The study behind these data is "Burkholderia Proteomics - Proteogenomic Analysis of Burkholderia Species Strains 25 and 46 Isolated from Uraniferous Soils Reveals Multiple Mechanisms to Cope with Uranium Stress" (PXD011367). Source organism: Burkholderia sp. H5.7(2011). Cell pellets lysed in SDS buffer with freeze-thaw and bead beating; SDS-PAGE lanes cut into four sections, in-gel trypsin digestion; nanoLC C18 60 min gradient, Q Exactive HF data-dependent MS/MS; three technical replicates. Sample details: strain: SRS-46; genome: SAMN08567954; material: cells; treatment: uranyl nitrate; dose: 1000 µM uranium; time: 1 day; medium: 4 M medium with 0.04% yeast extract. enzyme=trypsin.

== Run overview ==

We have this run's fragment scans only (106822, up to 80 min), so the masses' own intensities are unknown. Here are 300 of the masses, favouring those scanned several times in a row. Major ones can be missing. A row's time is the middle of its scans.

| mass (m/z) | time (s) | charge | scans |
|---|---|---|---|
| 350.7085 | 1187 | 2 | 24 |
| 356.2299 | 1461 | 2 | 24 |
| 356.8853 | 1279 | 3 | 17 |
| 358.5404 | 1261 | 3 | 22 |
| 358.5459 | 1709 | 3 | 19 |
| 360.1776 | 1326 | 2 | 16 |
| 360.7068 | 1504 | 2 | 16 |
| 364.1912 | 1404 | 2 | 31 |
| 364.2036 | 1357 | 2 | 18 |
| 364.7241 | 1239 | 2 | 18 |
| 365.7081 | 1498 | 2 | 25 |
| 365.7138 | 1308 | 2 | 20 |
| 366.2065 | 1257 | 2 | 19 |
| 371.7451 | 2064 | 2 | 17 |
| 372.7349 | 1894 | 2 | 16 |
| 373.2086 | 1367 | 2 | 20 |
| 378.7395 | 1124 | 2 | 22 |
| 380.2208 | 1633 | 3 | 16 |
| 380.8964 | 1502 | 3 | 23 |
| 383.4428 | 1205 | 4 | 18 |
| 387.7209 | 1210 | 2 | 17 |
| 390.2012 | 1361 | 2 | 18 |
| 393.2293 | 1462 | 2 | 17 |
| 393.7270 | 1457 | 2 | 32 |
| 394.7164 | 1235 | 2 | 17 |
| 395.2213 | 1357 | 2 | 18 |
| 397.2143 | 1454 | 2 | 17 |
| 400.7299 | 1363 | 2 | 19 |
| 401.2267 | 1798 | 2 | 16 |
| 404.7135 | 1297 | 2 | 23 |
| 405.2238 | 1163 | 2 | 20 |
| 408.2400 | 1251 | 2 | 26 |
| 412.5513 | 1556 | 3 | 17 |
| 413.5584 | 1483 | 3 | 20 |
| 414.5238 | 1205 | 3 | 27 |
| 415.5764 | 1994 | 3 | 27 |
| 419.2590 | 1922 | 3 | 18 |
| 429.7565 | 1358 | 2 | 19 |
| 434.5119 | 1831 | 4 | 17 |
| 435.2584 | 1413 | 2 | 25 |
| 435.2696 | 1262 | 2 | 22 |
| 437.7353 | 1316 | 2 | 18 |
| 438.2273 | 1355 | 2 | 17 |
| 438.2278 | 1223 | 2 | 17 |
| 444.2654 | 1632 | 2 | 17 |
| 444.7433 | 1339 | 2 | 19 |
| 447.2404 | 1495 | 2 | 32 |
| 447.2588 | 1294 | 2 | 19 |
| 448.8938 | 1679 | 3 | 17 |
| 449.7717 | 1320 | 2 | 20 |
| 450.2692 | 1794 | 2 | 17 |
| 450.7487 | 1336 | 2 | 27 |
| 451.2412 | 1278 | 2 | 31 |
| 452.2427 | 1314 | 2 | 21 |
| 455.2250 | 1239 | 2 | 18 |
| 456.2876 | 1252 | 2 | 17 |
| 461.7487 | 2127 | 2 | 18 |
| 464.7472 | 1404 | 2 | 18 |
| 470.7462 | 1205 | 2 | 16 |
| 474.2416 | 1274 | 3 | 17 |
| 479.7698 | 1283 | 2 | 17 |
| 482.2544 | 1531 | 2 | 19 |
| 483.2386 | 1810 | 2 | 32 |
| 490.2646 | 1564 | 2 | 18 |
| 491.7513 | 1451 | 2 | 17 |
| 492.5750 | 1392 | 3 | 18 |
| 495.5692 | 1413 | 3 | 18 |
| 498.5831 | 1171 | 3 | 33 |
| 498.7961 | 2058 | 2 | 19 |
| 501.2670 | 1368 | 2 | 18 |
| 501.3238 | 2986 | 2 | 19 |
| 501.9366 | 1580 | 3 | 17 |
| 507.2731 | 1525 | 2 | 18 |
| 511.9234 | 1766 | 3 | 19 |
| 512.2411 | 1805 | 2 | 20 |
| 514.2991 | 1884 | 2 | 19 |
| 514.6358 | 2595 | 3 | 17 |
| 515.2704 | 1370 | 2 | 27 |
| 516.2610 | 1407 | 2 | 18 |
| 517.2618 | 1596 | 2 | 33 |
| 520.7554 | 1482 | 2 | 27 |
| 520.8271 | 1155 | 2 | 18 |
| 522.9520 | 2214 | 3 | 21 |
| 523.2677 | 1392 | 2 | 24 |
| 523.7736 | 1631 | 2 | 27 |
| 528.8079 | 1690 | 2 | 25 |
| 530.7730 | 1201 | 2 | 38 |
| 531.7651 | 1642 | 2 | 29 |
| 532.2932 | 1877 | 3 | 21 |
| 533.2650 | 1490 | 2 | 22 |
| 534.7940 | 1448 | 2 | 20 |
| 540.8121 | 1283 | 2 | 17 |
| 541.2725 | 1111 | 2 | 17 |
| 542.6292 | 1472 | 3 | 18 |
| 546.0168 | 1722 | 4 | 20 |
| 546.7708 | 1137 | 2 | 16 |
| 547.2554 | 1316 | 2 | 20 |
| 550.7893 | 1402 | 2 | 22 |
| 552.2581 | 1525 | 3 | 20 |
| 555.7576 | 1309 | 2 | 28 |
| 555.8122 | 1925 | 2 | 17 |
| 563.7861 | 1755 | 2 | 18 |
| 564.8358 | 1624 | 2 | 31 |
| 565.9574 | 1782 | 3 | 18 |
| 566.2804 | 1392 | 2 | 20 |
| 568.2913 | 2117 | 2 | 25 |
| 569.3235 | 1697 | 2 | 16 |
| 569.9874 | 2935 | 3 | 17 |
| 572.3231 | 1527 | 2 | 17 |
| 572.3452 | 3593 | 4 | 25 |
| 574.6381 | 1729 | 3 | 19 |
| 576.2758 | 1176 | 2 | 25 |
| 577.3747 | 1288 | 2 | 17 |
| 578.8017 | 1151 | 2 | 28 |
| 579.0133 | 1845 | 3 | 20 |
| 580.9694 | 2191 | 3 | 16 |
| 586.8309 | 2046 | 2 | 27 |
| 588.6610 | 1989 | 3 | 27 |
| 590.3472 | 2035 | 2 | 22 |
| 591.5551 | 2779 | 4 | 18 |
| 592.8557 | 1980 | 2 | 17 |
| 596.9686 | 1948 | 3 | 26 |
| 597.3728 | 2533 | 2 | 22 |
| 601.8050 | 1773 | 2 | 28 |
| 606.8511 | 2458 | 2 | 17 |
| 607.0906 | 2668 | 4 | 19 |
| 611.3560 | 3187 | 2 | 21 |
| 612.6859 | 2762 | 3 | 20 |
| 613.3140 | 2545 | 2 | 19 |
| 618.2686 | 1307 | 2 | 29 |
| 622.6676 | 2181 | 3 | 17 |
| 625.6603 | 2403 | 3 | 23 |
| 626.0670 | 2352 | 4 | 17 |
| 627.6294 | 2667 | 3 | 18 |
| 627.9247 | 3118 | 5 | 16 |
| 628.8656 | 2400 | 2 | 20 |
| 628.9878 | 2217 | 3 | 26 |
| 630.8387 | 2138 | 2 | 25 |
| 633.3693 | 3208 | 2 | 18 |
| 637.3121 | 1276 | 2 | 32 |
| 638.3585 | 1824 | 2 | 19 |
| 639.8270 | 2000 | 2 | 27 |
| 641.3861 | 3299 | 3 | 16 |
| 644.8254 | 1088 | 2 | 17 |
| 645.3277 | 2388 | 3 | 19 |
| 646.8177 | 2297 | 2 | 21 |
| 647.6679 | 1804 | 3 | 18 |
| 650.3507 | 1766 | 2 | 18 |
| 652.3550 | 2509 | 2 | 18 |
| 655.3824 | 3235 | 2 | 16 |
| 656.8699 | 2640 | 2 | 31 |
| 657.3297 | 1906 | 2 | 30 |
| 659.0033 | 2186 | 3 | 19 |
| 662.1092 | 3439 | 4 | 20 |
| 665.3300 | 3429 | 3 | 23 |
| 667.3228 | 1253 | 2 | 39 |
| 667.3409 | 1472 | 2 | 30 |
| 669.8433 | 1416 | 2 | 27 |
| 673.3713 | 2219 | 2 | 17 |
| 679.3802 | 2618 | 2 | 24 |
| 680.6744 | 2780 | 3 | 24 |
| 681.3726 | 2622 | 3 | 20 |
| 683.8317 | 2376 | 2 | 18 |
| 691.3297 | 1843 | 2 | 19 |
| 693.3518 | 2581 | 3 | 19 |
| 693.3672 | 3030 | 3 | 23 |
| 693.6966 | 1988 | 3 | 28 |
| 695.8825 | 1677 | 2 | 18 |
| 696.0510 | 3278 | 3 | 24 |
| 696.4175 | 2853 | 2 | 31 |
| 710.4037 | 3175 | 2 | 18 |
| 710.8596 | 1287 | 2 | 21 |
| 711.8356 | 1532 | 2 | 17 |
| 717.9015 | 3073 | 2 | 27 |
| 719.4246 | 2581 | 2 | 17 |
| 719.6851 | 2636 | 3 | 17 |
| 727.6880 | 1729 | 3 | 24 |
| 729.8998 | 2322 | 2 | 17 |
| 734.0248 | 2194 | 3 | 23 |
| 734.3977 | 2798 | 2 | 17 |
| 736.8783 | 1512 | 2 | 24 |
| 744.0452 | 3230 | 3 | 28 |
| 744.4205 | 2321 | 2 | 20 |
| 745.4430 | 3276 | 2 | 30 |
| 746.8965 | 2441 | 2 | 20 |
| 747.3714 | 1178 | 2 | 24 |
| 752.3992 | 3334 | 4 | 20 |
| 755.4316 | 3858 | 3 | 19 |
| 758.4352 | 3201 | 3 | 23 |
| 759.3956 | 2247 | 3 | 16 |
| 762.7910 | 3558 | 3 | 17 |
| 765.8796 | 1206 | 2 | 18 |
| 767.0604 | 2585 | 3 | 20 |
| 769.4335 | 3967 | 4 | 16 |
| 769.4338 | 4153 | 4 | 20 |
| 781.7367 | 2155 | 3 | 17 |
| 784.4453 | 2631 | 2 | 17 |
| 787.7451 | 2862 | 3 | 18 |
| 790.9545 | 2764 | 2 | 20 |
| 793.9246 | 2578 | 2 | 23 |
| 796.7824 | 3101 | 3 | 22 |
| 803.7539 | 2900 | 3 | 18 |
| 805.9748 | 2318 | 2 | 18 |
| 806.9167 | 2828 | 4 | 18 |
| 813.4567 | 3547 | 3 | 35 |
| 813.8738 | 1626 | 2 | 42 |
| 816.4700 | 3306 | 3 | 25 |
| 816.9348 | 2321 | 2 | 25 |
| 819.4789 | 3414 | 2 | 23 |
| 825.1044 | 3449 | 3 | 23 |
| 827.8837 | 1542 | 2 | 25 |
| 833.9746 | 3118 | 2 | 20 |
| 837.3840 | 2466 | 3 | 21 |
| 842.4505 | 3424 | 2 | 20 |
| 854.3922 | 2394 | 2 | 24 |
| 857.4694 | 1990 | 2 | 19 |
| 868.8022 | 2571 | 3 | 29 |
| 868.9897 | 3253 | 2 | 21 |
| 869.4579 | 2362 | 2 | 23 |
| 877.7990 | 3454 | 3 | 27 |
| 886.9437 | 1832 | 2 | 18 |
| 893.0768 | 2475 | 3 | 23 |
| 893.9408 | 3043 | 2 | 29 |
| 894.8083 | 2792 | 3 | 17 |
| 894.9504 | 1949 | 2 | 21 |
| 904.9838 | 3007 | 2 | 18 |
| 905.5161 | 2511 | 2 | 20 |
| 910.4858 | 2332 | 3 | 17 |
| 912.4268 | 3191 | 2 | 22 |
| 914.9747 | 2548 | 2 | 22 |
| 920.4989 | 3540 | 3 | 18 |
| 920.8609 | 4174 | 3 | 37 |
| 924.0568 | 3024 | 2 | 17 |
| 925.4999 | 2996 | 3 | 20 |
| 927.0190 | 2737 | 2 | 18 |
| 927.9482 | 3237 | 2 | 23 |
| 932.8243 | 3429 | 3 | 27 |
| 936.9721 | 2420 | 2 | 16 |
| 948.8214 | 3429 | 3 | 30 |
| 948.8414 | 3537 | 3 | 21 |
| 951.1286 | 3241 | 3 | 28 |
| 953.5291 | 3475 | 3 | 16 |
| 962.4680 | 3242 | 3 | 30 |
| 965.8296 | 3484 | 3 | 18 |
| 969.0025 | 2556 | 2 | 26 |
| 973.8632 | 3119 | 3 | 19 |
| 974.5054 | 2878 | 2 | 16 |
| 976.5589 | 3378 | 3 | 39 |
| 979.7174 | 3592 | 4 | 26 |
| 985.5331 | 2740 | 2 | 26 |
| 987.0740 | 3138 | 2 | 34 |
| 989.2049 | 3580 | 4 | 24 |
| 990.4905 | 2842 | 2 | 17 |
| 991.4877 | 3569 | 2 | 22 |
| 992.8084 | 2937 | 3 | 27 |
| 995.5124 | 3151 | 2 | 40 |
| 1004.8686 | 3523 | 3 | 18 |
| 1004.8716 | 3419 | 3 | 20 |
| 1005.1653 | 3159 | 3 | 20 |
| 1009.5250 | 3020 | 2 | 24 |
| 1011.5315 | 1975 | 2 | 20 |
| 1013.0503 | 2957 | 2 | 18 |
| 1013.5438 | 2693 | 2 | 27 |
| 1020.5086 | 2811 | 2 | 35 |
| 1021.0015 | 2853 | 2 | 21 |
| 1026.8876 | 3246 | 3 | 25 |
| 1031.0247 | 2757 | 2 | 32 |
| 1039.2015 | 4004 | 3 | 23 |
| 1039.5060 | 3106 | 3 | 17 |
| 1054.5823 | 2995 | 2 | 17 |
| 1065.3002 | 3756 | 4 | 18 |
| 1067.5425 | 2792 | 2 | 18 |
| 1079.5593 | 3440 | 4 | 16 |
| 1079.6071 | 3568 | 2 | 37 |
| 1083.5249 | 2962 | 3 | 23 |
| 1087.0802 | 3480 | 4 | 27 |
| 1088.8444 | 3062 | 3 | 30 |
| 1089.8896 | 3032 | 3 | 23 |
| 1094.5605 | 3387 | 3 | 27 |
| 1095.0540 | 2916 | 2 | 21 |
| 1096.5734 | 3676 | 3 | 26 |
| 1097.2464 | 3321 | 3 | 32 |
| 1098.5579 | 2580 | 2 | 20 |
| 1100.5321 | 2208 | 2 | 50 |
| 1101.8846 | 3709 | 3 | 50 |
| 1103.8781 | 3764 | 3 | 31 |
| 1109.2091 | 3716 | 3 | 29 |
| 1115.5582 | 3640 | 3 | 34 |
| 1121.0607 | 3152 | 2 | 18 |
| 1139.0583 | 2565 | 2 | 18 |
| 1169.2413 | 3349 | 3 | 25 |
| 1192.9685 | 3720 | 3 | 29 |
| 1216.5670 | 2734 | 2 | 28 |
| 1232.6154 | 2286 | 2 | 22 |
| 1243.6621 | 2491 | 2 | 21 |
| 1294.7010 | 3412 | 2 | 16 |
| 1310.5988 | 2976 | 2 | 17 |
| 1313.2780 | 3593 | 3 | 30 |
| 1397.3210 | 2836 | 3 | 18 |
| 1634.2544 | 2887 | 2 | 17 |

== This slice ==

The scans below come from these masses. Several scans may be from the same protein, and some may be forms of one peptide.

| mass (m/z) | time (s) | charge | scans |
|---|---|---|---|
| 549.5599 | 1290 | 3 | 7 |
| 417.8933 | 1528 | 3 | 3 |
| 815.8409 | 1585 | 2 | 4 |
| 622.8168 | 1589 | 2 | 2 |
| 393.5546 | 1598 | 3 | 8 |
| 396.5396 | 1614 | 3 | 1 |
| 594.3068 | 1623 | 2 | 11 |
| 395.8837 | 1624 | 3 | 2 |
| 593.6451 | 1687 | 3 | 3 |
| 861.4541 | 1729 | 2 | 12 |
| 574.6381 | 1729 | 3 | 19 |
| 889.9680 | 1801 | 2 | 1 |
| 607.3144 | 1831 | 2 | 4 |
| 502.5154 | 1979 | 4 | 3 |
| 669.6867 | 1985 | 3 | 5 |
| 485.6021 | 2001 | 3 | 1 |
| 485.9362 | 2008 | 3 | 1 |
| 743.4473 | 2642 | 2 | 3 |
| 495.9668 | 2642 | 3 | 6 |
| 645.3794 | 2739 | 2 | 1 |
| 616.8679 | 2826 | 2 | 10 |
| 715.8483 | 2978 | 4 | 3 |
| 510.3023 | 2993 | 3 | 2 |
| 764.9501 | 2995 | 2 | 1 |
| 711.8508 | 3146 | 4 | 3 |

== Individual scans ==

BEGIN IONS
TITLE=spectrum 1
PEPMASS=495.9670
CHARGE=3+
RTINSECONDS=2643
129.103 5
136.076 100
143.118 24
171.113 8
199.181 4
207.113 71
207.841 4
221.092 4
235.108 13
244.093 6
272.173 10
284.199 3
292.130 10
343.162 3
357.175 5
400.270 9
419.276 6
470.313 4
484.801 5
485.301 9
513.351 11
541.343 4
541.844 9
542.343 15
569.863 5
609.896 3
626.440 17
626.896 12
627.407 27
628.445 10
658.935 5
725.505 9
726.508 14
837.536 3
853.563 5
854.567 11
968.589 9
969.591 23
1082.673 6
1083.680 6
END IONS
Fragment annotation:
136.076,imm(Y)
207.113,a2+
143.118,GL-CO internal
626.440,y5+
235.108,b2+
513.351,y4+
292.130,b3+
272.173,y2+
968.589,y8+
400.270,y3+
725.505,y6+
171.113,GL internal
244.093,DQ internal
853.563,y7+
484.801,y8++
357.175,IDQ internal
221.092,YG internal
541.343,y9++
284.199,GLI internal
343.162,DQV internal
Candidates, best first:
#1 AYGLIDQVLLKRP (prob. 99%)
From: ATP-dependent Clp protease proteolytic subunit (clpP, A0A125BKY4, Burkholderia ubonensis)

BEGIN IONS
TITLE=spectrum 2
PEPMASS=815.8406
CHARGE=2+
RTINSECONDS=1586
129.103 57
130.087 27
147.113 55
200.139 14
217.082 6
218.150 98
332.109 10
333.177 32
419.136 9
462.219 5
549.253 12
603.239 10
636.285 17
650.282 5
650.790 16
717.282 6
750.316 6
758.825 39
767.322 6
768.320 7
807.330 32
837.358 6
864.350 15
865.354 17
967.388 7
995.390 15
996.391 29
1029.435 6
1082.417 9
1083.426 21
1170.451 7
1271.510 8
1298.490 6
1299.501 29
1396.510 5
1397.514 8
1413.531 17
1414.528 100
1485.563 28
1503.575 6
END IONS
Fragment annotation:
218.150,y2+
129.103,y1-H2O+
147.113,y1+
807.330,precursor-NH3++
333.177,y3+
130.087,y1-NH3+
636.285,y6+
1413.531,b12+
865.354,b7+ iso1
864.350,b7+
995.390,b8+
200.139,y2-H2O+
549.253,y5+
332.109,b3+
603.239,b5+
1082.417,b9+
1397.514,b12-NH3+ iso1
217.082,b2+
1298.490,b11+
767.322,y7+
717.282,b6+
462.219,y4+
1396.510,b12-NH3+
650.282,y11++
Candidates, best first:
#1 DTDRDNFMSSEDAK (prob. 99%)
From: ATP-dependent Clp protease proteolytic subunit (clpP, A0A125BKY4, Burkholderia ubonensis)

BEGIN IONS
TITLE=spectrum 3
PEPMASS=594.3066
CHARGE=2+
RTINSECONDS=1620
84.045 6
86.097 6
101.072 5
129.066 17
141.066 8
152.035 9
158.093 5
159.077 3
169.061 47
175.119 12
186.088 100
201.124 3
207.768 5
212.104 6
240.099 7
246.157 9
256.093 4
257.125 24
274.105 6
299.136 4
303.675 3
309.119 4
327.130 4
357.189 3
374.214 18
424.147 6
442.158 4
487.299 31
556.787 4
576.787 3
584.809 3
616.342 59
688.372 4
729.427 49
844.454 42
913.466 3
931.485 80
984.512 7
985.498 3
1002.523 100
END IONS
Fragment annotation:
186.088,b2+
1002.523,y9+
931.485,y8+
616.342,y5+
729.427,y6+
169.061,b2-NH3+
844.454,y7+
487.299,y4+
257.125,b3+
374.214,y3+
175.119,y1+
246.157,y2+
141.066,AS-H2O internal
240.099,b3-NH3+
984.512,y9-H2O+
86.097,imm(L/I)
84.045,imm(E-H2O)
274.105,ASD internal
158.093,a2+
101.072,imm(Q)
442.158,b5-NH3+
327.130,b4-NH3+
256.093,ASD-H2O internal
556.787,y10-H2O++
357.189,y3-NH3+
159.077,AS internal
985.498,y9-NH3+
Candidates, best first:
#1 GQASDIEIQAR (prob. 99%)
From: ATP-dependent Clp protease proteolytic subunit (clpP, A0A125BKY4, Burkholderia ubonensis)

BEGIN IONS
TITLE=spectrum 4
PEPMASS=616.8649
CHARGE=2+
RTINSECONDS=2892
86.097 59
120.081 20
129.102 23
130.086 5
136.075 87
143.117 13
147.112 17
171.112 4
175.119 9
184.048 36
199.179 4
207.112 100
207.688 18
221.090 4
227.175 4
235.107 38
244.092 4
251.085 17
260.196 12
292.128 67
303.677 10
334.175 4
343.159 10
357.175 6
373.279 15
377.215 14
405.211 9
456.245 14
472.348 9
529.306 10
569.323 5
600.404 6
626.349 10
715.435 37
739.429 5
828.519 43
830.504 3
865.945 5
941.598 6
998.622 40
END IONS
Compared with scan 1, the neutral mass is about 253.16 Da lighter. Recurring here: scan 1's b2+ and b3+. Moved by the same mass: that scan's y5+ to 373.279 (y3+ here), y6+ to 472.348 (y4+ here), y7+ to 600.404 (y5+ here), y8+ to 715.435 (y6+ here).
Fragment annotation:
207.112,a2+
136.075,imm(Y)
292.128,b3+
86.097,imm(L/I)
828.519,y7+
998.622,y9+
235.107,b2+
715.435,y6+
129.102,y1-H2O+
147.112,y1+
373.279,y3+
456.245,IDQV internal
377.215,a4+
143.117,GL-CO internal
260.196,y2+
343.159,DQV internal
472.348,y4+
405.211,b4+
600.404,y5+
357.175,IDQ internal
941.598,y8+
130.086,y1-NH3+
199.179,LI-CO internal
227.175,LI internal
221.090,YG internal
244.092,DQ internal
334.175,YGL internal
171.112,GL internal
Candidates, best first:
#1 AYGLIDQVLLK (prob. 99%)
From: ATP-dependent Clp protease proteolytic subunit (clpP, A0A125BKY4, Burkholderia ubonensis)

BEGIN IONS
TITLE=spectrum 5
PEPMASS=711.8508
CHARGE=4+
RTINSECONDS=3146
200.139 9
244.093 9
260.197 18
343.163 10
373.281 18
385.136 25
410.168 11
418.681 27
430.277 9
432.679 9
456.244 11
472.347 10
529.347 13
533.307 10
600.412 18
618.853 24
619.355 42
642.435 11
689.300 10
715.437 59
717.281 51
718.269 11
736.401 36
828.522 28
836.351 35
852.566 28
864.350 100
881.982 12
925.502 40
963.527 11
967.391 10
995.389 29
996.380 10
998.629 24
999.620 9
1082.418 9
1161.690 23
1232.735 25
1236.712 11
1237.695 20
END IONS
Compared with scan 2, the neutral mass is about 1213.71 Da heavier. Recurring here: scan 2's b6+, b7+, b8+ and b9+.
Fragment annotation:
864.350,b7+
715.437,y6+
717.281,b6+
925.502,y17++
836.351,a7+
995.389,b8+
828.522,y7+
1232.735,y11+
998.629,y9+
1161.690,y10+
600.412,y5+
373.281,y3+
260.197,y2+
881.982,y16++
456.244,IDQV internal
472.347,y4+
967.391,a8+
343.163,DQV internal
200.139,AK internal
432.679,b7++
244.093,DQ internal
1082.418,b9+
Candidates, best first:
#1 DTDRDNFMSSEDAKAYGLIDQVLLK (prob. 99%)
From: ATP-dependent Clp protease proteolytic subunit (clpP, A0A125BKY4, Burkholderia ubonensis)

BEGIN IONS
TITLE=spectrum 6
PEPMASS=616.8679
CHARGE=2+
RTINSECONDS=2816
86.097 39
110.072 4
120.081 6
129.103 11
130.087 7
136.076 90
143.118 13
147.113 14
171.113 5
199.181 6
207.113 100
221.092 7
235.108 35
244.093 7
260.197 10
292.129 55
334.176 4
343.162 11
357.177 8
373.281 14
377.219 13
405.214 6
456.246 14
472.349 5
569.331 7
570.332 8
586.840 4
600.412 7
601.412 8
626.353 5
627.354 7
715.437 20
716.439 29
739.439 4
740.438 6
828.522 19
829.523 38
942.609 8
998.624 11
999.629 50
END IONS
Same precursor as scan 4. Recurring here: scan 4's y1+, y2+, y3+, y4+, y5+, y6+, y7+ and y9+.
Fragment annotation:
207.113,a2+
136.076,imm(Y)
292.129,b3+
86.097,imm(L/I)
235.108,b2+
715.437,y6+
828.522,y7+
147.113,y1+
456.246,IDQV internal
373.281,y3+
143.118,GL-CO internal
377.219,a4+
343.162,DQV internal
129.103,y1-H2O+
998.624,y9+
260.197,y2+
357.177,IDQ internal
600.412,y5+
130.087,y1-NH3+
244.093,DQ internal
221.092,YG internal
405.214,b4+
472.349,y4+
171.113,GL internal
334.176,YGL internal
Candidates, best first:
#1 AYGLIDQVLLK (prob. 99%)
From: ATP-dependent Clp protease proteolytic subunit (clpP, A0A125BKY4, Burkholderia ubonensis)

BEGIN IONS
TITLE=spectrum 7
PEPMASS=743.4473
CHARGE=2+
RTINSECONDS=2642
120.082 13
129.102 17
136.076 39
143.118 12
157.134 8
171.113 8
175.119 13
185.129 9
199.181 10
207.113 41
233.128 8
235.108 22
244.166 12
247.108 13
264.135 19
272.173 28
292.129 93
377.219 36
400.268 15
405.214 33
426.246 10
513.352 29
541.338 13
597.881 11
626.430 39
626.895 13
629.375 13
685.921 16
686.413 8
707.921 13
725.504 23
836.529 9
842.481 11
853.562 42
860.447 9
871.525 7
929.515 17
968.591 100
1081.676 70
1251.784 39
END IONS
Same neutral mass as scan 1, in a different charge state and at about the same time. Recurring here: scan 1's y2+, y3+, y4+, y5+, y6+, y7+, y8+ and y9++.
Fragment annotation:
968.591,y8+
292.129,b3+
1081.676,y9+
853.562,y7+
207.113,a2+
626.430,y5+
136.076,imm(Y)
1251.784,y11+
377.219,a4+
405.214,b4+
513.352,y4+
272.173,y2+
725.504,y6+
235.108,b2+
264.135,a3+
685.921,b12++
400.268,y3+
707.921,y12++
541.338,y9++
143.118,GL-CO internal
597.881,y10++
836.529,y7-NH3+
860.447,b8+
171.113,GL internal
Candidates, best first:
#1 AYGLIDQVLLKRP (prob. 99%)
From: ATP-dependent Clp protease proteolytic subunit (clpP, A0A125BKY4, Burkholderia ubonensis)

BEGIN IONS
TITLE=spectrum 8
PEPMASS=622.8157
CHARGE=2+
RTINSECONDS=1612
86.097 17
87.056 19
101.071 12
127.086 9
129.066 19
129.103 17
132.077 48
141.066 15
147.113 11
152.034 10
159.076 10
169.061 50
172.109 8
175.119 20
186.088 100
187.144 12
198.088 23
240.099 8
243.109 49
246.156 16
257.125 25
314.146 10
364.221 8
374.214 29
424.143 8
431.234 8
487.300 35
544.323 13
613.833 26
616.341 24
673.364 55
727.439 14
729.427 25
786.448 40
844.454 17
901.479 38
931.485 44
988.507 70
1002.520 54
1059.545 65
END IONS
Compared with scan 3, the neutral mass is about 57.02 Da heavier. The peaks in common include that scan's b2+, b3+, y1+, y2+, y3+ and y4+. Moved by the same mass: scan 3's y5+ to 673.364, y6+ to 786.448, y7+ to 901.479, y8+ to 988.507, y9+ to 1059.545.
Fragment annotation:
186.088,b2+
988.507,y8+
1059.545,y9+
673.364,y5+
169.061,b2-NH3+
786.448,y6+
901.479,y7+
487.300,y4+
374.214,y3+
257.125,b3+
175.119,y1+
86.097,imm(L/I)
246.156,y2+
141.066,AS-H2O internal
101.071,imm(Q)
159.076,AS internal
240.099,b3-NH3+
Candidates, best first:
#1 GQASDIE[Carbamidomethyl]IQAR (prob. 60%)
#2 GQASD[Carbamidomethyl]IEIQAR (prob. 10%)
#3 other (prob. 30%)
From: ATP-dependent Clp protease proteolytic subunit (clpP, A0A125BKY4, Burkholderia ubonensis), if the peptide is right

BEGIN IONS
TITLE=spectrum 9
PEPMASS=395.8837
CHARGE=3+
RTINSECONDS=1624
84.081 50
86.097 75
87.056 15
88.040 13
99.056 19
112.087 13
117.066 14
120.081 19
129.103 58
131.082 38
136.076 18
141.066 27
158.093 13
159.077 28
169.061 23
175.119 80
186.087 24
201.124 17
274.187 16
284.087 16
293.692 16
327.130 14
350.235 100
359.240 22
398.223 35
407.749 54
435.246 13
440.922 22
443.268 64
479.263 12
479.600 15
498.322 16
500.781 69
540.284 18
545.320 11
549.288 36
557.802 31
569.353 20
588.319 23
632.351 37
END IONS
Fragment annotation:
350.235,y6++
175.119,y1+
86.097,imm(L/I)
500.781,y9++
443.268,y8++
407.749,y7++
549.288,y10-NH3++
557.802,y10++
186.087,b2+
169.061,b2-NH3+
569.353,y5-NH3+
293.692,y5++
284.087,b3-NH3+
87.056,imm(N)
112.087,imm(R-NH3)
88.040,imm(D)
158.093,a2+
Candidates, best first:
#1 ANDADLAALRR (prob. 99%)
From: GntR family transcriptional regulator (WL73_34090, A0A107GFY2, Burkholderia ubonensis)

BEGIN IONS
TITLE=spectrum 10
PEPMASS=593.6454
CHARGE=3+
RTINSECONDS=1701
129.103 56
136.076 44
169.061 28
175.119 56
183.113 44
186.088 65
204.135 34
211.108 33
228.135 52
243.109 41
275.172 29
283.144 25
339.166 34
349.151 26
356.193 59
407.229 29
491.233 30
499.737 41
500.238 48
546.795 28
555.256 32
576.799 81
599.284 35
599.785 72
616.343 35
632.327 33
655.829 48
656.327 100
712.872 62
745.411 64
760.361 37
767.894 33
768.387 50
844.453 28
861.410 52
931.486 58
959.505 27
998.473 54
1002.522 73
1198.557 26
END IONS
Fragment annotation:
356.193,b3+
175.119,y1+
998.473,y8+
861.410,y7+
228.135,b2+
500.238,y8++ iso1
655.829,y11++
499.737,y8++
760.361,y6+
599.284,y10++
339.166,b3-NH3+
767.894,y13-NH3++
211.108,b2-NH3+
555.256,y9-NH3++
Candidates, best first:
#1 LNQLLAQHTGQD[Carbamidomethyl]VER (prob. 35%)
#2 LNQLLAQHTGQDVE[Carbamidomethyl]R (prob. 35%)
#3 other (prob. 30%)
From: ATP-dependent Clp protease proteolytic subunit (clpP, A0A125BKY4, Burkholderia ubonensis), if the peptide is right

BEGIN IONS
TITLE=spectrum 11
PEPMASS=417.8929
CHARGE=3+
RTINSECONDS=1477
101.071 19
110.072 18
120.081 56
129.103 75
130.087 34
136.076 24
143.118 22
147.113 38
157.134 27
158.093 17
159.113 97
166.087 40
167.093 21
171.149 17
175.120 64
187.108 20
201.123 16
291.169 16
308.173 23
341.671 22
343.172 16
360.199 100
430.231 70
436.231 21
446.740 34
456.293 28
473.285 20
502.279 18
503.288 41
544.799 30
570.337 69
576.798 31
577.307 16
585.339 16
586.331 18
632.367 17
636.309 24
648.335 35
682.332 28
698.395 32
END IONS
Fragment annotation:
360.199,b3+
570.337,y6+
175.120,y1+
503.288,y9++
446.740,b7++
698.395,y7+
576.798,y10++
544.799,y10-CH4SO++
682.332,b5+
341.671,b5++
436.231,IH[Carbamidomethyl]Q internal
473.285,y5+
101.071,imm(Q)
110.072,imm(H)
158.093,y1-NH3+
343.172,y4-NH3+
Candidates, best first:
#1 VM[Oxidation]IH[Carbamidomethyl]QPLGGAR (prob. 75%)
#2 other (prob. 25%)
From: ATP-dependent Clp protease proteolytic subunit (clpP, A0A125BKY4, Burkholderia ubonensis), if the peptide is right

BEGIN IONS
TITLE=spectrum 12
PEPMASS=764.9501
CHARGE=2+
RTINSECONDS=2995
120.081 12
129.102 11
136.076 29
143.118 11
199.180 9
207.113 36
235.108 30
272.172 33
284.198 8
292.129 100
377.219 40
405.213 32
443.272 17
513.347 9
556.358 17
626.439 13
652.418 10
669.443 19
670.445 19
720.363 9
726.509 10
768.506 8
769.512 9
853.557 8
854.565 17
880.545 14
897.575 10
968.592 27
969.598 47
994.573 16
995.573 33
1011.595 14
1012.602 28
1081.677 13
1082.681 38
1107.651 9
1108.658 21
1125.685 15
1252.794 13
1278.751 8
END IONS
Compared with scan 7, the neutral mass is about 43.01 Da heavier. Shared peaks include scan 7's b2+, b3+, b4+ and y2+. Moved by the same mass: scan 7's y3+ to 443.272, y4+ to 556.358, y5+ to 669.443, y6+ to 768.506, y8+ to 1011.595.
Fragment annotation:
292.129,b3+
377.219,a4+
207.113,a2+
272.172,y2+
405.213,b4+
235.108,b2+
136.076,imm(Y)
669.443,y5+
556.358,y4+
443.272,y3+
994.573,y8-NH3+
1011.595,y8+
652.418,y5-NH3+
1107.651,y9-NH3+
768.506,y6+
284.198,GLI internal
Candidates, best first:
#1 AYGLIDQVLLK[Carbamyl]RP (prob. 90%)
From: ATP-dependent Clp protease proteolytic subunit (clpP, A0A125BKY4, Burkholderia ubonensis)

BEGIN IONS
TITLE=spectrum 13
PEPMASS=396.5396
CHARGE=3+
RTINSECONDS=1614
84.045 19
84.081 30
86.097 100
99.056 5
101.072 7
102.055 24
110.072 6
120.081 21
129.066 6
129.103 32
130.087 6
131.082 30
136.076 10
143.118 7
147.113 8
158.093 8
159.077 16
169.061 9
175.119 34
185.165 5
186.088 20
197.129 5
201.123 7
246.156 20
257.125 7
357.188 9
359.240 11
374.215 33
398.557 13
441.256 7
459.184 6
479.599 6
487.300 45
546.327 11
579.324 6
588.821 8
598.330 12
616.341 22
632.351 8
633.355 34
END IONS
The same neutral mass as scan 3, in a different charge state and at about the same time. The peaks in common include scan 3's b2+, b3+, y1+, y2+, y3+, y4+ and y5+.
Fragment annotation:
86.097,imm(L/I)
487.300,y4+
175.119,y1+
374.215,y3+
131.082,AS-CO internal
102.055,imm(E)
616.341,y5+
246.156,y2+
186.088,b2+
84.045,imm(E-H2O)
159.077,AS internal
598.330,y5-H2O+
169.061,b2-NH3+
357.188,y3-NH3+
158.093,a2+
257.125,b3+
101.072,imm(Q)
459.184,b5+
Candidates, best first:
#1 GQASDIEIQAR (prob. 99%)
From: ATP-dependent Clp protease proteolytic subunit (clpP, A0A125BKY4, Burkholderia ubonensis)

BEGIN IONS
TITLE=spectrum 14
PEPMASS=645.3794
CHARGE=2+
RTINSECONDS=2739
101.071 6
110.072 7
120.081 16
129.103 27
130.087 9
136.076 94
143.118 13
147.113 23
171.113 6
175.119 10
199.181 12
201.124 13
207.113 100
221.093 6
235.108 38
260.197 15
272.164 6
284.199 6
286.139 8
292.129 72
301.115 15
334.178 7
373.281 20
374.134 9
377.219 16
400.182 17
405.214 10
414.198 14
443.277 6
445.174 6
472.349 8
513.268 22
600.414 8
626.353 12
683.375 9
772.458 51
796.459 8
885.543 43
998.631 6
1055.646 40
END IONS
Relative to scan 6, this peptide measures about 57.02 Da heavier. Recurring here: scan 6's b2+, b3+, b4+, y1+, y2+, y3+, y4+ and y5+. Shifted by that mass: that scan's y6+ to 772.458, y7+ to 885.543, y9+ to 1055.646.
Fragment annotation:
207.113,a2+
136.076,imm(Y)
292.129,b3+
772.458,y6+
885.543,y7+
1055.646,y9+
235.108,b2+
129.103,y1-H2O+
147.113,y1+
513.268,ID[Carbamidomethyl]QV internal
373.281,y3+
400.182,D[Carbamidomethyl]QV internal
377.219,a4+
301.115,D[Carbamidomethyl]Q internal
260.197,y2+
414.198,ID[Carbamidomethyl]Q internal
143.118,GL-CO internal
405.214,b4+
130.087,y1-NH3+
600.414,y5+
472.349,y4+
286.139,ID[Carbamidomethyl] internal
334.178,YGL internal
998.631,y8+
221.093,YG internal
171.113,GL internal
284.199,GLI internal
443.277,y7++
101.071,imm(Q)
Candidates, best first:
#1 AYGLID[Carbamidomethyl]QVLLK (prob. 90%)
From: ATP-dependent Clp protease proteolytic subunit (clpP, A0A125BKY4, Burkholderia ubonensis)

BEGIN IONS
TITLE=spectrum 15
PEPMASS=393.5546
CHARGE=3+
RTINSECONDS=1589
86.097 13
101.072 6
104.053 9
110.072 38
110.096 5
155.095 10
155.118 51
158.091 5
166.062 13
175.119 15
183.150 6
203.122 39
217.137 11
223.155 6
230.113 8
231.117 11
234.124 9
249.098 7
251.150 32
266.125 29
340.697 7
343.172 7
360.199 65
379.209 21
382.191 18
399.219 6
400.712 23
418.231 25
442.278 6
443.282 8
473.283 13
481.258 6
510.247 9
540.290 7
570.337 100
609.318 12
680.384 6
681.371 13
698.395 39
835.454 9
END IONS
Fragment annotation:
570.337,y6+
360.199,y4+
698.395,y7+
203.122,a2+
110.072,imm(H)
251.150,IH internal
266.125,HQ internal
418.231,y8++
379.209,IHQ internal
382.191,MIH internal
175.119,y1+
681.371,y7-NH3+
86.097,imm(L/I)
473.283,y5+
609.318,b5+
231.117,b2+
835.454,y8+
104.053,imm(M)
510.247,MIHQ internal
540.290,y10++
343.172,y4-NH3+
101.072,imm(Q)
223.155,IH-CO internal
481.258,b4+
158.091,y1-NH3+
Candidates, best first:
#1 VMIHQPLGGAR (prob. 99%)
From: ATP-dependent Clp protease proteolytic subunit (clpP, A0A125BKY4, Burkholderia ubonensis)

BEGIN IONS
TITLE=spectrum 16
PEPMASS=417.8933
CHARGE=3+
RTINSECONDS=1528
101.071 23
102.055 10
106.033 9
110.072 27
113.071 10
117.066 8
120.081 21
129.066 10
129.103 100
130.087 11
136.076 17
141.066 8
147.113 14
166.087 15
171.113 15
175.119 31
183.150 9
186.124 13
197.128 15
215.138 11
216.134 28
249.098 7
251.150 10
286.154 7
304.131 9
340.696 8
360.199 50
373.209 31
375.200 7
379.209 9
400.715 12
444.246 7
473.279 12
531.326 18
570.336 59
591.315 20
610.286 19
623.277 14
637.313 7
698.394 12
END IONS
Relative to scan 15, this peptide measures about 73.02 Da heavier. Recurring here: scan 15's y1+, y4+, y5+, y6+ and y7+. Shifted by that mass: scan 15's b2+ to 304.131.
Fragment annotation:
129.103,a1+
570.336,y6+
360.199,y4+
175.119,y1+
110.072,imm(H)
101.071,imm(Q)
171.113,LG internal
473.279,y5+
698.394,y7+
251.150,IH internal
129.066,GA internal
379.209,IHQ internal
304.131,b2+
286.154,y3-NH3+
Candidates, best first:
#1 [Carbamidomethyl]-VM[Oxidation]IHQPLGGAR (prob. 75%)
#2 VM[Oxidation]IH[Carbamidomethyl]QPLGGAR (prob. 10%)
#3 other (prob. 15%)
From: ATP-dependent Clp protease proteolytic subunit (clpP, A0A125BKY4, Burkholderia ubonensis)

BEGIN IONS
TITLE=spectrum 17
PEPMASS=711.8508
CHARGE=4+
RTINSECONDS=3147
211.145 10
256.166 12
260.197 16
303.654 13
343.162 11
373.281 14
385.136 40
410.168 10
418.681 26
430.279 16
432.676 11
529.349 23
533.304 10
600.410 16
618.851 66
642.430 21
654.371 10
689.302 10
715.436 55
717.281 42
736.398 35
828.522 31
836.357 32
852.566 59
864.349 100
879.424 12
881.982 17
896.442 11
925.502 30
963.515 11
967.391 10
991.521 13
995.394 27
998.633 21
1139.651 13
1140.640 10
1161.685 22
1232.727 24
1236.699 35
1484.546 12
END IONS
Same precursor as scan 5 and at about the same time. The peaks in common include that scan's y5+, y6+, y7+, y9+, y10+, y11+, y16++ and y17++.
Fragment annotation:
864.349,b7+
715.436,y6+
717.281,b6+
836.357,a7+
828.522,y7+
925.502,y17++
995.394,b8+
1232.727,y11+
1161.685,y10+
998.633,y9+
881.982,y16++
260.197,y2+
600.410,y5+
373.281,y3+
1484.546,b13+
343.162,DQV internal
432.676,b7++
967.391,a8+
Candidates, best first:
#1 DTDRDNFMSSEDAKAYGLIDQVLLK (prob. 99%)
From: ATP-dependent Clp protease proteolytic subunit (clpP, A0A125BKY4, Burkholderia ubonensis)

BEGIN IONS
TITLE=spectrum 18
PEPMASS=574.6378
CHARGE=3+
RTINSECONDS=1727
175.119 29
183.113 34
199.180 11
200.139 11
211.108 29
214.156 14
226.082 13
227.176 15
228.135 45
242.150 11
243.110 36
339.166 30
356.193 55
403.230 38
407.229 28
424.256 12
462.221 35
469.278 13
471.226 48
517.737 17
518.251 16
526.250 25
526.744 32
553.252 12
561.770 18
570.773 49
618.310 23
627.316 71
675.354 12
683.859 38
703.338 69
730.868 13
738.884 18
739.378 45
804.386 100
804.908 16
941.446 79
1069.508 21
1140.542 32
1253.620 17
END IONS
Fragment annotation:
804.386,y7+
941.446,y8+
627.316,y11++
703.338,y6+
356.193,b3+
570.773,y10++
471.226,y8++
228.135,b2+
739.378,y13-NH3++
683.859,y12++
403.230,y3+
243.110,NQ internal
462.221,y8-H2O++
1140.542,y10+
526.744,y9-NH3++
339.166,b3-NH3+
175.119,y1+
211.108,b2-NH3+
526.250,y9-H2O++
618.310,y11-H2O++
1069.508,y9+
738.884,y13-H2O++
561.770,y10-H2O++
1253.620,y11+
804.908,y14++
227.176,LL internal
214.156,QL-CO internal
469.278,b4+
242.150,QL internal
200.139,a2+
199.180,LL-CO internal
Candidates, best first:
#1 LNQLLAQHTGQDVER (prob. 99%)
From: ATP-dependent Clp protease proteolytic subunit (clpP, A0A125BKY4, Burkholderia ubonensis)

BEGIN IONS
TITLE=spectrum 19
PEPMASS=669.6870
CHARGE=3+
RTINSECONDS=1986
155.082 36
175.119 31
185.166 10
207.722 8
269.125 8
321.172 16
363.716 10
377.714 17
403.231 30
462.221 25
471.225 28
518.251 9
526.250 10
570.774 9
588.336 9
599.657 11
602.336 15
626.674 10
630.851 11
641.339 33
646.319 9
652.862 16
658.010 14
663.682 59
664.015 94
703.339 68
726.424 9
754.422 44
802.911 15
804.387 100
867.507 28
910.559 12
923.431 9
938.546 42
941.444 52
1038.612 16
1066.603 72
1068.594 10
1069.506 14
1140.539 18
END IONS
Compared with scan 18, this peptide measures about 285.15 Da heavier. Recurring here: scan 18's y3+, y6+, y7+, y8+, y8++, y9+, y10+ and y10++. Moved by the same mass: scan 18's b3+ to 641.339 (b5+ here), b4+ to 754.422 (b6+ here).
Fragment annotation:
804.387,y7+
664.015,precursor-NH3+++
1066.603,b9+
703.339,y6+
663.682,precursor-H2O+++
941.444,y8+
754.422,b6+
938.546,b8+
641.339,b5+
175.119,y1+
403.231,y3+
867.507,b7+
471.225,y8++
462.221,y8-H2O++
1140.539,y10+
377.714,b6++
652.862,b11++
1038.612,a9+
321.172,b5++
802.911,b14++
602.336,b10++
1069.506,y9+
526.250,y9-H2O++
626.674,y16+++
570.774,y10++
646.319,y5+
923.431,y8-H2O+
726.424,a6+
269.125,b2-NH3+
Candidates, best first:
#1 ERLNQLLAQHTGQDVER (prob. 99%)
From: ATP-dependent Clp protease proteolytic subunit (clpP, A0A125BKY4, Burkholderia ubonensis)

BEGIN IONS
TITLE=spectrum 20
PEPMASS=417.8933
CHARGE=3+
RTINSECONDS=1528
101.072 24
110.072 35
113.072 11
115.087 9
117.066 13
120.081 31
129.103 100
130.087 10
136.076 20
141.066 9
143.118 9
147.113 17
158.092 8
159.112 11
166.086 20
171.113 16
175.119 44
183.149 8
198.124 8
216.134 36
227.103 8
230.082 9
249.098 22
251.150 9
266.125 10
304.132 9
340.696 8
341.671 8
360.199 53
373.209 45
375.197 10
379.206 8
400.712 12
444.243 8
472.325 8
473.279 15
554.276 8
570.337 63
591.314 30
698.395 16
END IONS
Against scan 15, this peptide measures about 73.02 Da heavier. Shared peaks include scan 15's y1+, y4+, y5+, y6+ and y7+. Shifted by that mass: scan 15's b2+ to 304.132, b4+ to 554.276.
Fragment annotation:
129.103,a1+
570.337,y6+
360.199,y4+
175.119,y1+
110.072,imm(H)
101.072,imm(Q)
698.395,y7+
171.113,LG internal
473.279,y5+
266.125,HQ internal
251.150,IH internal
143.118,LG-CO internal
304.132,b2+
554.276,b4+
379.206,IHQ internal
341.671,b5++
158.092,y1-NH3+
Candidates, best first:
#1 [Carbamidomethyl]-VM[Oxidation]IHQPLGGAR (prob. 75%)
#2 VM[Oxidation]IH[Carbamidomethyl]QPLGGAR (prob. 10%)
#3 other (prob. 15%)
From: ATP-dependent Clp protease proteolytic subunit (clpP, A0A125BKY4, Burkholderia ubonensis)

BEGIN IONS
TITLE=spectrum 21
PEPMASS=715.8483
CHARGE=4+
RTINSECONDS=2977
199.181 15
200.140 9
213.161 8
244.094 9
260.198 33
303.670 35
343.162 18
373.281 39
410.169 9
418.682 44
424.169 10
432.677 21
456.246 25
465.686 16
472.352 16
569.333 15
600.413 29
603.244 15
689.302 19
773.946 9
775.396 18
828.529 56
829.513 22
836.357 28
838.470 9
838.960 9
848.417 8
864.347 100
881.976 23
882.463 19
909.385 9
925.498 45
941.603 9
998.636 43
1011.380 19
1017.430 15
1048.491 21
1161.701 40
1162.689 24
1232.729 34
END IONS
Compared with scan 5, the neutral mass is about 15.99 Da heavier. Recurring here: scan 5's y4+, y5+, y7+, y9+, y10+, y11+, y16++ and y17++. Moved by the same mass: scan 5's b8+ to 1011.380.
Fragment annotation:
864.347,b7+
828.529,y7+
925.498,y17++
998.636,y9+
1161.701,y10+
373.281,y3+
1232.729,y11+
260.198,y2+
600.413,y5+
836.357,a7+
456.246,IDQV internal
881.976,y16++
432.677,b7++
1011.380,b8+
343.162,DQV internal
472.352,y4+
603.244,b5+
424.169,b7-NH3++
773.946,y14++
941.603,y8+
200.140,AK internal
244.094,DQ internal
838.470,y15++
213.161,VL internal
Candidates, best first:
#1 DTDRDNFM[Oxidation]SSEDAKAYGLIDQVLLK (prob. 99%)
From: ATP-dependent Clp protease proteolytic subunit (clpP, A0A125BKY4, Burkholderia ubonensis)

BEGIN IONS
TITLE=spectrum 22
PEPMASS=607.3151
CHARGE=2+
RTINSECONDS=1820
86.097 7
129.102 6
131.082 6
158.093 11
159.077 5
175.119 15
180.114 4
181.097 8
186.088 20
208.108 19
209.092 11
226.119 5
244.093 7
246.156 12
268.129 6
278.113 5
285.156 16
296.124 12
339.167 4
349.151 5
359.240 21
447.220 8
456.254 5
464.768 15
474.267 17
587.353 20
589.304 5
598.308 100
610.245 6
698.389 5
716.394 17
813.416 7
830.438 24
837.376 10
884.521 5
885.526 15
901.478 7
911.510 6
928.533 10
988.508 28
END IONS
Fragment annotation:
598.308,precursor-H2O++
988.508,y9+
830.438,y7+
359.240,y3+
186.088,AN internal
587.353,y5+
208.108,b2-H2O+
474.267,y4+
716.394,y6+
285.156,a3+
175.119,y1+
296.124,b3-NH3+
246.156,y2+
209.092,b2-NH3+
158.093,y1-NH3+
837.376,b8-H2O+
244.093,NE internal
86.097,imm(L/I)
901.478,y8+
813.416,y7-NH3+
131.082,SA-CO internal
610.245,b6-NH3+
226.119,b2+
159.077,SA internal
456.254,y4-H2O+
698.389,y6-H2O+
Candidates, best first:
#1 QPSANELDIAR (prob. 99%)
From: NAD(P)H dehydrogenase (quinone) (wrbA_4, A0AAE8NJU5, Burkholderia cepacia)

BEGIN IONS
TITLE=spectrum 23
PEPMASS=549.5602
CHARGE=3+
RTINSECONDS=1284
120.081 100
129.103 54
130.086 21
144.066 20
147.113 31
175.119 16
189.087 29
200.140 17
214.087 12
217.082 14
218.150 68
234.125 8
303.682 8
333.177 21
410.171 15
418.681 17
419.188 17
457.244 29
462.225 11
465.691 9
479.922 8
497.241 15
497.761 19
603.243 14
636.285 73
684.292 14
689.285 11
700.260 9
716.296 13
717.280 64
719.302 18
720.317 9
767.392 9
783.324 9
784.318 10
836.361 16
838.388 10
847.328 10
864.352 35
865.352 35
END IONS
Against scan 2, this peptide measures about 15.99 Da heavier. The peaks in common include scan 2's b5+, b6+, b7+, y1+, y2+, y3+, y4+ and y6+. Moved by the same mass: scan 2's y7+ to 783.324.
Fragment annotation:
120.081,imm(F)
636.285,y6+
218.150,y2+
717.280,b6+
129.103,y1-H2O+
865.352,b7+ iso1
864.352,b7+
147.113,y1+
189.087,a2+
130.086,y1-NH3+
333.177,y3+
200.140,y2-H2O+
603.243,b5+
217.082,b2+
462.225,y4+
689.285,a6+
847.328,b7-NH3+
783.324,y7+
700.260,b6-NH3+
Candidates, best first:
#1 DTDRDNFM[Oxidation]SSEDAK (prob. 99%)
From: ATP-dependent Clp protease proteolytic subunit (clpP, A0A125BKY4, Burkholderia ubonensis)

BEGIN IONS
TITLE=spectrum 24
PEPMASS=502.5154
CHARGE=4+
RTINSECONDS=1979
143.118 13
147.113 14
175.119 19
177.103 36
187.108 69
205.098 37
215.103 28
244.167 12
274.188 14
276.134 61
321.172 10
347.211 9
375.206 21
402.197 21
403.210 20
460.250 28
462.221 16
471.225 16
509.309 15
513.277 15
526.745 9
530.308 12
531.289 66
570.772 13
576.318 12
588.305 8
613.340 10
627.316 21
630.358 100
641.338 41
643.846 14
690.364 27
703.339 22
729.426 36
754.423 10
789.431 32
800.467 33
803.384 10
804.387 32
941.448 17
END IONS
Same neutral mass as scan 19, at another charge and at about the same time. The peaks in common include scan 19's b5++, b6+, y1+, y6+, y7+, y8+, y8++ and y10++.
Fragment annotation:
641.338,b5+
804.387,y7+
703.339,y6+
627.316,y11++
175.119,y1+
941.448,y8+
471.225,y8++
462.221,y8-H2O++
513.277,b4+
643.846,b11-H2O++
570.772,y10++
321.172,b5++
613.340,a5+
754.423,b6+
526.745,y9-NH3++
Candidates, best first:
#1 ERLNQLLAQHTGQDVER (prob. 98%)
From: ATP-dependent Clp protease proteolytic subunit (clpP, A0A125BKY4, Burkholderia ubonensis)
Looks chimeric with: GFAVVAGEVR [z=2] - b2+ 205.098, y2+ 274.188, b3+ 276.134, b4+ 375.206, y4+ 460.250, y5+ 531.289, y6+ 630.358, y7+ 729.426, y8+ 800.467

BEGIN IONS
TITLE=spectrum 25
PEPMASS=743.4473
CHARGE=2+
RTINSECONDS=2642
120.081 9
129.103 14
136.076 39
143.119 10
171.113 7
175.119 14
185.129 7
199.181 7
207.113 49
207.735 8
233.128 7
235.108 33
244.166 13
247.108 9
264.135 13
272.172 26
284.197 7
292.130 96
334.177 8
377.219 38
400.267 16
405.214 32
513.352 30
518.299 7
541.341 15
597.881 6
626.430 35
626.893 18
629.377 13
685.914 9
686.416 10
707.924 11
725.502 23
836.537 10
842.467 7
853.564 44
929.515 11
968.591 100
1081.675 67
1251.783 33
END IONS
Same precursor as scan 7 and at about the same time. Recurring here: that scan's y6+, y7+, y8+, y9+, y9++, y10++, y11+ and y12++.
Fragment annotation:
968.591,y8+
292.130,b3+
1081.675,y9+
207.113,a2+
853.564,y7+
136.076,imm(Y)
377.219,a4+
626.430,y5+
1251.783,y11+
235.108,b2+
405.214,b4+
513.352,y4+
272.172,y2+
725.502,y6+
400.267,y3+
541.341,y9++
264.135,a3+
707.924,y12++
143.119,GL-CO internal
686.416,b12++ iso1
836.537,y7-NH3+
685.914,b12++
334.177,YGL internal
284.197,GLI internal
171.113,GL internal
518.299,b5+
597.881,y10++
Candidates, best first:
#1 AYGLIDQVLLKRP (prob. 99%)
From: ATP-dependent Clp protease proteolytic subunit (clpP, A0A125BKY4, Burkholderia ubonensis)

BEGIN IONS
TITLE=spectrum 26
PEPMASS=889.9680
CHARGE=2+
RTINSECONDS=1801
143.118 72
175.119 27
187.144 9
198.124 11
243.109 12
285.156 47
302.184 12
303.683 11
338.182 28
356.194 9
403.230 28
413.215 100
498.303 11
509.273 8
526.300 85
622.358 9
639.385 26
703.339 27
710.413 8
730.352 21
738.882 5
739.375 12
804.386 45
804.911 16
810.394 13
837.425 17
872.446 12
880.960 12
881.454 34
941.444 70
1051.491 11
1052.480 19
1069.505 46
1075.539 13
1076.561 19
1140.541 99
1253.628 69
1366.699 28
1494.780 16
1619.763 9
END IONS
Compared with scan 18, this peptide measures about 57.03 Da heavier. Recurring here: that scan's y3+, y6+, y7+, y8+, y9+, y10+, y11+ and y14++. Shifted by that mass: that scan's b2+ to 285.156, b3+ to 413.215, b4+ to 526.300.
Fragment annotation:
413.215,b3+
1140.541,y10+
526.300,b4+
143.118,a1+
941.444,y8+
1253.628,y11+
285.156,b2+
1069.505,y9+
804.386,y7+
881.454,precursor-NH3++
403.230,y3+
1366.699,y12+
703.339,y6+
175.119,y1+
639.385,b5+
1052.480,y9-NH3+
804.911,y14++
1494.780,y13+
880.960,precursor-H2O++
739.375,y13-NH3++
243.109,NQ internal
498.303,a4+
1051.491,y9-H2O+
356.194,NQL internal
622.358,b5-NH3+
509.273,b4-NH3+
738.882,y13-H2O++
Candidates, best first:
#1 [Carbamidomethyl]-LNQLLAQHTGQDVER (prob. 80%)
#2 other (prob. 20%)
From: ATP-dependent Clp protease proteolytic subunit (clpP, A0A125BKY4, Burkholderia ubonensis), if the peptide is right

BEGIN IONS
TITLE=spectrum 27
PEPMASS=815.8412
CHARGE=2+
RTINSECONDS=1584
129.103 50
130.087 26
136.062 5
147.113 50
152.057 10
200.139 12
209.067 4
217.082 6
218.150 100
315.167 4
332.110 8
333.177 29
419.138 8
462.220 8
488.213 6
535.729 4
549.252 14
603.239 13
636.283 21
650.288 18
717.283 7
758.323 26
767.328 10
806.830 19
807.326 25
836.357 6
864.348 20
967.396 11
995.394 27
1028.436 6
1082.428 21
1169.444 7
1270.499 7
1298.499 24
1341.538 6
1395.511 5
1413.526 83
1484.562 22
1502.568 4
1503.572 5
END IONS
Same precursor as scan 2 and at about the same time. The peaks in common include scan 2's y1+, y2+, y3+, y4+, y5+, y6+, y7+ and y11++.
Fragment annotation:
218.150,y2+
1413.526,b12+
129.103,y1-H2O+
147.113,y1+
333.177,y3+
995.394,b8+
130.087,y1-NH3+
758.323,y13++
807.326,precursor-NH3++
1298.499,b11+
1484.562,b13+
1082.428,b9+
636.283,y6+
864.348,b7+
806.830,precursor-H2O++
650.288,y11++
549.252,y5+
603.239,b5+
200.139,y2-H2O+
967.396,a8+
767.328,y7+
462.220,y4+
332.110,b3+
1270.499,a11+
1169.444,b10+
717.283,b6+
488.213,b4+
1028.436,y9+
217.082,b2+
836.357,a7+
1395.511,b12-H2O+
315.167,y3-H2O+
Candidates, best first:
#1 DTDRDNFMSSEDAK (prob. 99%)
From: ATP-dependent Clp protease proteolytic subunit (clpP, A0A125BKY4, Burkholderia ubonensis)

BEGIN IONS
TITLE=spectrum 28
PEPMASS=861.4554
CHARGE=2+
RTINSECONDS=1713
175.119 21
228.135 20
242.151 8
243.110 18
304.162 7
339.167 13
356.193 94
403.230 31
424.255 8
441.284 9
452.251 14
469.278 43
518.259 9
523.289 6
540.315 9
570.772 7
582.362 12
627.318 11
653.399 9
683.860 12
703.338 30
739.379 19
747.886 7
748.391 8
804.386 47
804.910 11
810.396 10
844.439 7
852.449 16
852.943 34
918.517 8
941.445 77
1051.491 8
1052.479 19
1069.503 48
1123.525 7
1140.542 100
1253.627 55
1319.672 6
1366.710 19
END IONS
The same neutral mass as scan 18, in a different charge state and at about the same time. Shared peaks include scan 18's y8+, y9+, y10+, y10++, y11+, y11++, y12++ and y14++.
Fragment annotation:
1140.542,y10+
356.193,b3+
941.445,y8+
1253.627,y11+
1069.503,y9+
804.386,y7+
469.278,b4+
852.943,precursor-NH3++
403.230,y3+
703.338,y6+
175.119,y1+
228.135,b2+
739.379,y13-NH3++
1052.479,y9-NH3+
1366.710,y12+
243.110,NQ internal
852.449,precursor-H2O++
452.251,b4-NH3+
339.167,b3-NH3+
683.860,y12++
582.362,b5+
804.910,y14++
627.318,y11++
518.259,y4+
441.284,a4+
653.399,b6+
242.151,QL internal
1051.491,y9-H2O+
748.391,y13++ iso1
918.517,b8+
570.772,y10++
1123.525,y10-NH3+
747.886,y13++
304.162,y2+
1319.672,b12+
Candidates, best first:
#1 LNQLLAQHTGQDVER (prob. 99%)
From: ATP-dependent Clp protease proteolytic subunit (clpP, A0A125BKY4, Burkholderia ubonensis)

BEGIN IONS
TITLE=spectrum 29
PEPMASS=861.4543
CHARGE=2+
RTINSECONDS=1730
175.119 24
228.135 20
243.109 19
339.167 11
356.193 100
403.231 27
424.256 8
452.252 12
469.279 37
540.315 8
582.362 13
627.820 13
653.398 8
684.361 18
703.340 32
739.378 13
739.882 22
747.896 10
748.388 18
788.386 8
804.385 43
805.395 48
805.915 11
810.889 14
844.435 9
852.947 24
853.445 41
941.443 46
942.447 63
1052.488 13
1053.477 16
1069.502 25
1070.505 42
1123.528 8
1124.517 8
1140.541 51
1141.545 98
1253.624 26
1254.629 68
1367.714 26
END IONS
The same precursor as scan 28 and at about the same time. The peaks in common include scan 28's y1+, y3+, y6+, y7+, y8+, y9+, y10+ and y11+.
Fragment annotation:
356.193,b3+
1140.541,y10+
941.443,y8+
804.385,y7+
469.279,b4+
703.340,y6+
403.231,y3+
1253.624,y11+
1069.502,y9+
175.119,y1+
739.882,y13-NH3++ iso1
228.135,b2+
243.109,NQ internal
739.378,y13-NH3++
582.362,b5+
452.252,b4-NH3+
339.167,b3-NH3+
653.398,b6+
Candidates, best first:
#1 LNQLLAQHTGQDVER (prob. 99%)
From: ATP-dependent Clp protease proteolytic subunit (clpP, A0A125BKY4, Burkholderia ubonensis)

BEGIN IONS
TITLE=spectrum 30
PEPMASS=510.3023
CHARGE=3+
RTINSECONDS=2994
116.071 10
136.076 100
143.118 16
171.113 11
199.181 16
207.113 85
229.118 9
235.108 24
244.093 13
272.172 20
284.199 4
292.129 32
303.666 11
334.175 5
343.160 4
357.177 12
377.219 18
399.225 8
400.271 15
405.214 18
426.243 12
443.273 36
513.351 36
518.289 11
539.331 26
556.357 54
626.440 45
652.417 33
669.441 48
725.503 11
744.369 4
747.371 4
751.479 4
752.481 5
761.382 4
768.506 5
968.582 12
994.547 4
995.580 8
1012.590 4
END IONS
Same neutral mass as scan 12, at another charge and at about the same time. Shared peaks include scan 12's b2+, b3+, b4+, y2+, y3+, y4+, y5+ and y6+.
Fragment annotation:
136.076,imm(Y)
207.113,a2+
556.357,y4+
669.441,y5+
443.273,y3+
652.417,y5-NH3+
292.129,b3+
539.331,y4-NH3+
235.108,b2+
272.172,y2+
405.214,b4+
377.219,a4+
143.118,GL-CO internal
244.093,DQ internal
357.177,IDQ internal
426.243,y3-NH3+
171.113,GL internal
116.071,y1+
229.118,ID internal
399.225,GLID internal
334.175,YGL internal
768.506,y6+
751.479,y6-NH3+
343.160,DQV internal
284.199,GLI internal
761.382,b7+
Candidates, best first:
#1 AYGLIDQVLLK[Carbamyl]RP (prob. 90%)
From: ATP-dependent Clp protease proteolytic subunit (clpP, A0A125BKY4, Burkholderia ubonensis)

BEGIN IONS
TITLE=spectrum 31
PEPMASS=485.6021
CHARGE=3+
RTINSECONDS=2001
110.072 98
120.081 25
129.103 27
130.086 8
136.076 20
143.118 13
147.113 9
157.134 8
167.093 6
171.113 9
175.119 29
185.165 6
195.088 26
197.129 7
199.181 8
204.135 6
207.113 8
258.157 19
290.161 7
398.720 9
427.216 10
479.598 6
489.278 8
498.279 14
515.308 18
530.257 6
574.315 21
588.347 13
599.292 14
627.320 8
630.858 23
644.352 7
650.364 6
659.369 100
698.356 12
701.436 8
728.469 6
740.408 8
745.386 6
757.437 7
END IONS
Fragment annotation:
659.369,y12++
110.072,imm(H)
175.119,y1+
195.088,b2+
120.081,imm(F)
630.858,y11++
574.315,y10++
258.157,y4++
515.308,y4+
498.279,y4-NH3+
599.292,b6+
143.118,GI-CO internal
698.356,b7+
171.113,GI internal
740.408,y6-NH3+
627.320,y5-NH3+
757.437,y6+
290.161,b3-H2O+
644.352,y5+
167.093,a2+
479.598,precursor-H2O+++
650.364,y12-H2O++
Candidates, best first:
#1 HGIGSFVLEPSRR (prob. 99%)
From: GntR family transcriptional regulator (WL73_34090, A0A107GFY2, Burkholderia ubonensis)

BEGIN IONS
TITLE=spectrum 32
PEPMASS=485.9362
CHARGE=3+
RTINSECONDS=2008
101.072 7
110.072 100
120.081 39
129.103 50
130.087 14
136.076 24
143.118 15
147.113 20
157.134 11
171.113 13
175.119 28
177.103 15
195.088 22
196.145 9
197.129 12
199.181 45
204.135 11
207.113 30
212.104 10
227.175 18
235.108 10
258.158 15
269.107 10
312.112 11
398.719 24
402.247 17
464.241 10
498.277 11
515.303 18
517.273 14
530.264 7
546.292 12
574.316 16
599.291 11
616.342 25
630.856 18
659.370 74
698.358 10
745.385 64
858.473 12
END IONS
Fragment annotation:
110.072,imm(H)
659.370,y12++
120.081,imm(F)
207.113,SF-CO internal
175.119,y1+
195.088,b2+
630.856,y11++
515.303,y4+
574.316,y10++
258.158,y4++
143.118,GI-CO internal
171.113,GI internal
599.291,b6+
498.277,y4-NH3+
235.108,SF internal
698.358,b7+
Candidates, best first:
#1 HGIGSFVLEPSRR with an M+1 precursor (prob. 99%)
From: GntR family transcriptional regulator (WL73_34090, A0A107GFY2, Burkholderia ubonensis)

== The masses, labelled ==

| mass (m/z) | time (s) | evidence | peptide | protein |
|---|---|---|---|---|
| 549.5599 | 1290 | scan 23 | DTDRDNFM[Oxidation]SSEDAK | clpP |
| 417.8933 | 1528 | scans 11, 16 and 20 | [Carbamidomethyl]-VM[Oxidation]IHQPLGGAR (site uncertain) | clpP |
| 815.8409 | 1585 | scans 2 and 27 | DTDRDNFMSSEDAK | clpP |
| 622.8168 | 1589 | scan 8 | GQASDIE[Carbamidomethyl]IQAR (uncertain) | clpP, if the peptide is right |
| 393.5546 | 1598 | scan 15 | VMIHQPLGGAR | clpP |
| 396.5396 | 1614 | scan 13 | GQASDIEIQAR | clpP |
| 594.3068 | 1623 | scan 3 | GQASDIEIQAR | clpP |
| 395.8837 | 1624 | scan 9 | ANDADLAALRR | GntR family transcriptional regulator (A0A107GFY2) |
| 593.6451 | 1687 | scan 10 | LNQLLAQHTGQD[Carbamidomethyl]VER (only a guess) | clpP, if the peptide is right |
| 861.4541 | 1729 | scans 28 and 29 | LNQLLAQHTGQDVER | clpP |
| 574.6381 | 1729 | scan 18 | LNQLLAQHTGQDVER | clpP |
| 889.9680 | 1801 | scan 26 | [Carbamidomethyl]-LNQLLAQHTGQDVER (uncertain) | clpP, if the peptide is right |
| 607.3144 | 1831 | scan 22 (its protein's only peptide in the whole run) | QPSANELDIAR | NAD(P)H dehydrogenase (quinone) (A0AAE8NJU5) (rests on one peptide) |
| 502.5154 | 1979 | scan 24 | ERLNQLLAQHTGQDVER | clpP |
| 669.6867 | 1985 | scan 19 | ERLNQLLAQHTGQDVER | clpP |
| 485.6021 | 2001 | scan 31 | HGIGSFVLEPSRR | GntR family transcriptional regulator (A0A107GFY2) |
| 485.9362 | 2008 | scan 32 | HGIGSFVLEPSRR with an M+1 precursor | GntR family transcriptional regulator (A0A107GFY2) |
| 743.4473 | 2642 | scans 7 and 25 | AYGLIDQVLLKRP | clpP |
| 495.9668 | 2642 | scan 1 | AYGLIDQVLLKRP | clpP |
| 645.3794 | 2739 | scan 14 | AYGLID[Carbamidomethyl]QVLLK | clpP |
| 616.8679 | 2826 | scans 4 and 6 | AYGLIDQVLLK | clpP |
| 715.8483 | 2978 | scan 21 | DTDRDNFM[Oxidation]SSEDAKAYGLIDQVLLK | clpP |
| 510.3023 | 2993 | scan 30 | AYGLIDQVLLK[Carbamyl]RP | clpP |
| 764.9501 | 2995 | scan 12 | AYGLIDQVLLK[Carbamyl]RP | clpP |
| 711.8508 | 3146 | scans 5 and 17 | DTDRDNFMSSEDAKAYGLIDQVLLK | clpP |

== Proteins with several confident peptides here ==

- Scans 1, 2, 3, 4, 5, 6, 7, 12, 13, 14, 15, 16, 17, 18, 19, 20, 21, 23, 24, 25, 27, 28, 29 and 30: 8 peptides of ATP-dependent Clp protease proteolytic subunit (clpP, A0A125BKY4, Burkholderia ubonensis). These scans cover residues 143-164, 171-187 and 191-217 of its 217 residues. Scans 8, 10, 11 and 26 may belong here too.
- Scans 9, 31 and 32: 2 peptides of GntR family transcriptional regulator (WL73_34090, A0A107GFY2, Burkholderia ubonensis). These scans cover residues 74-86 and 124-134 of its 253 residues.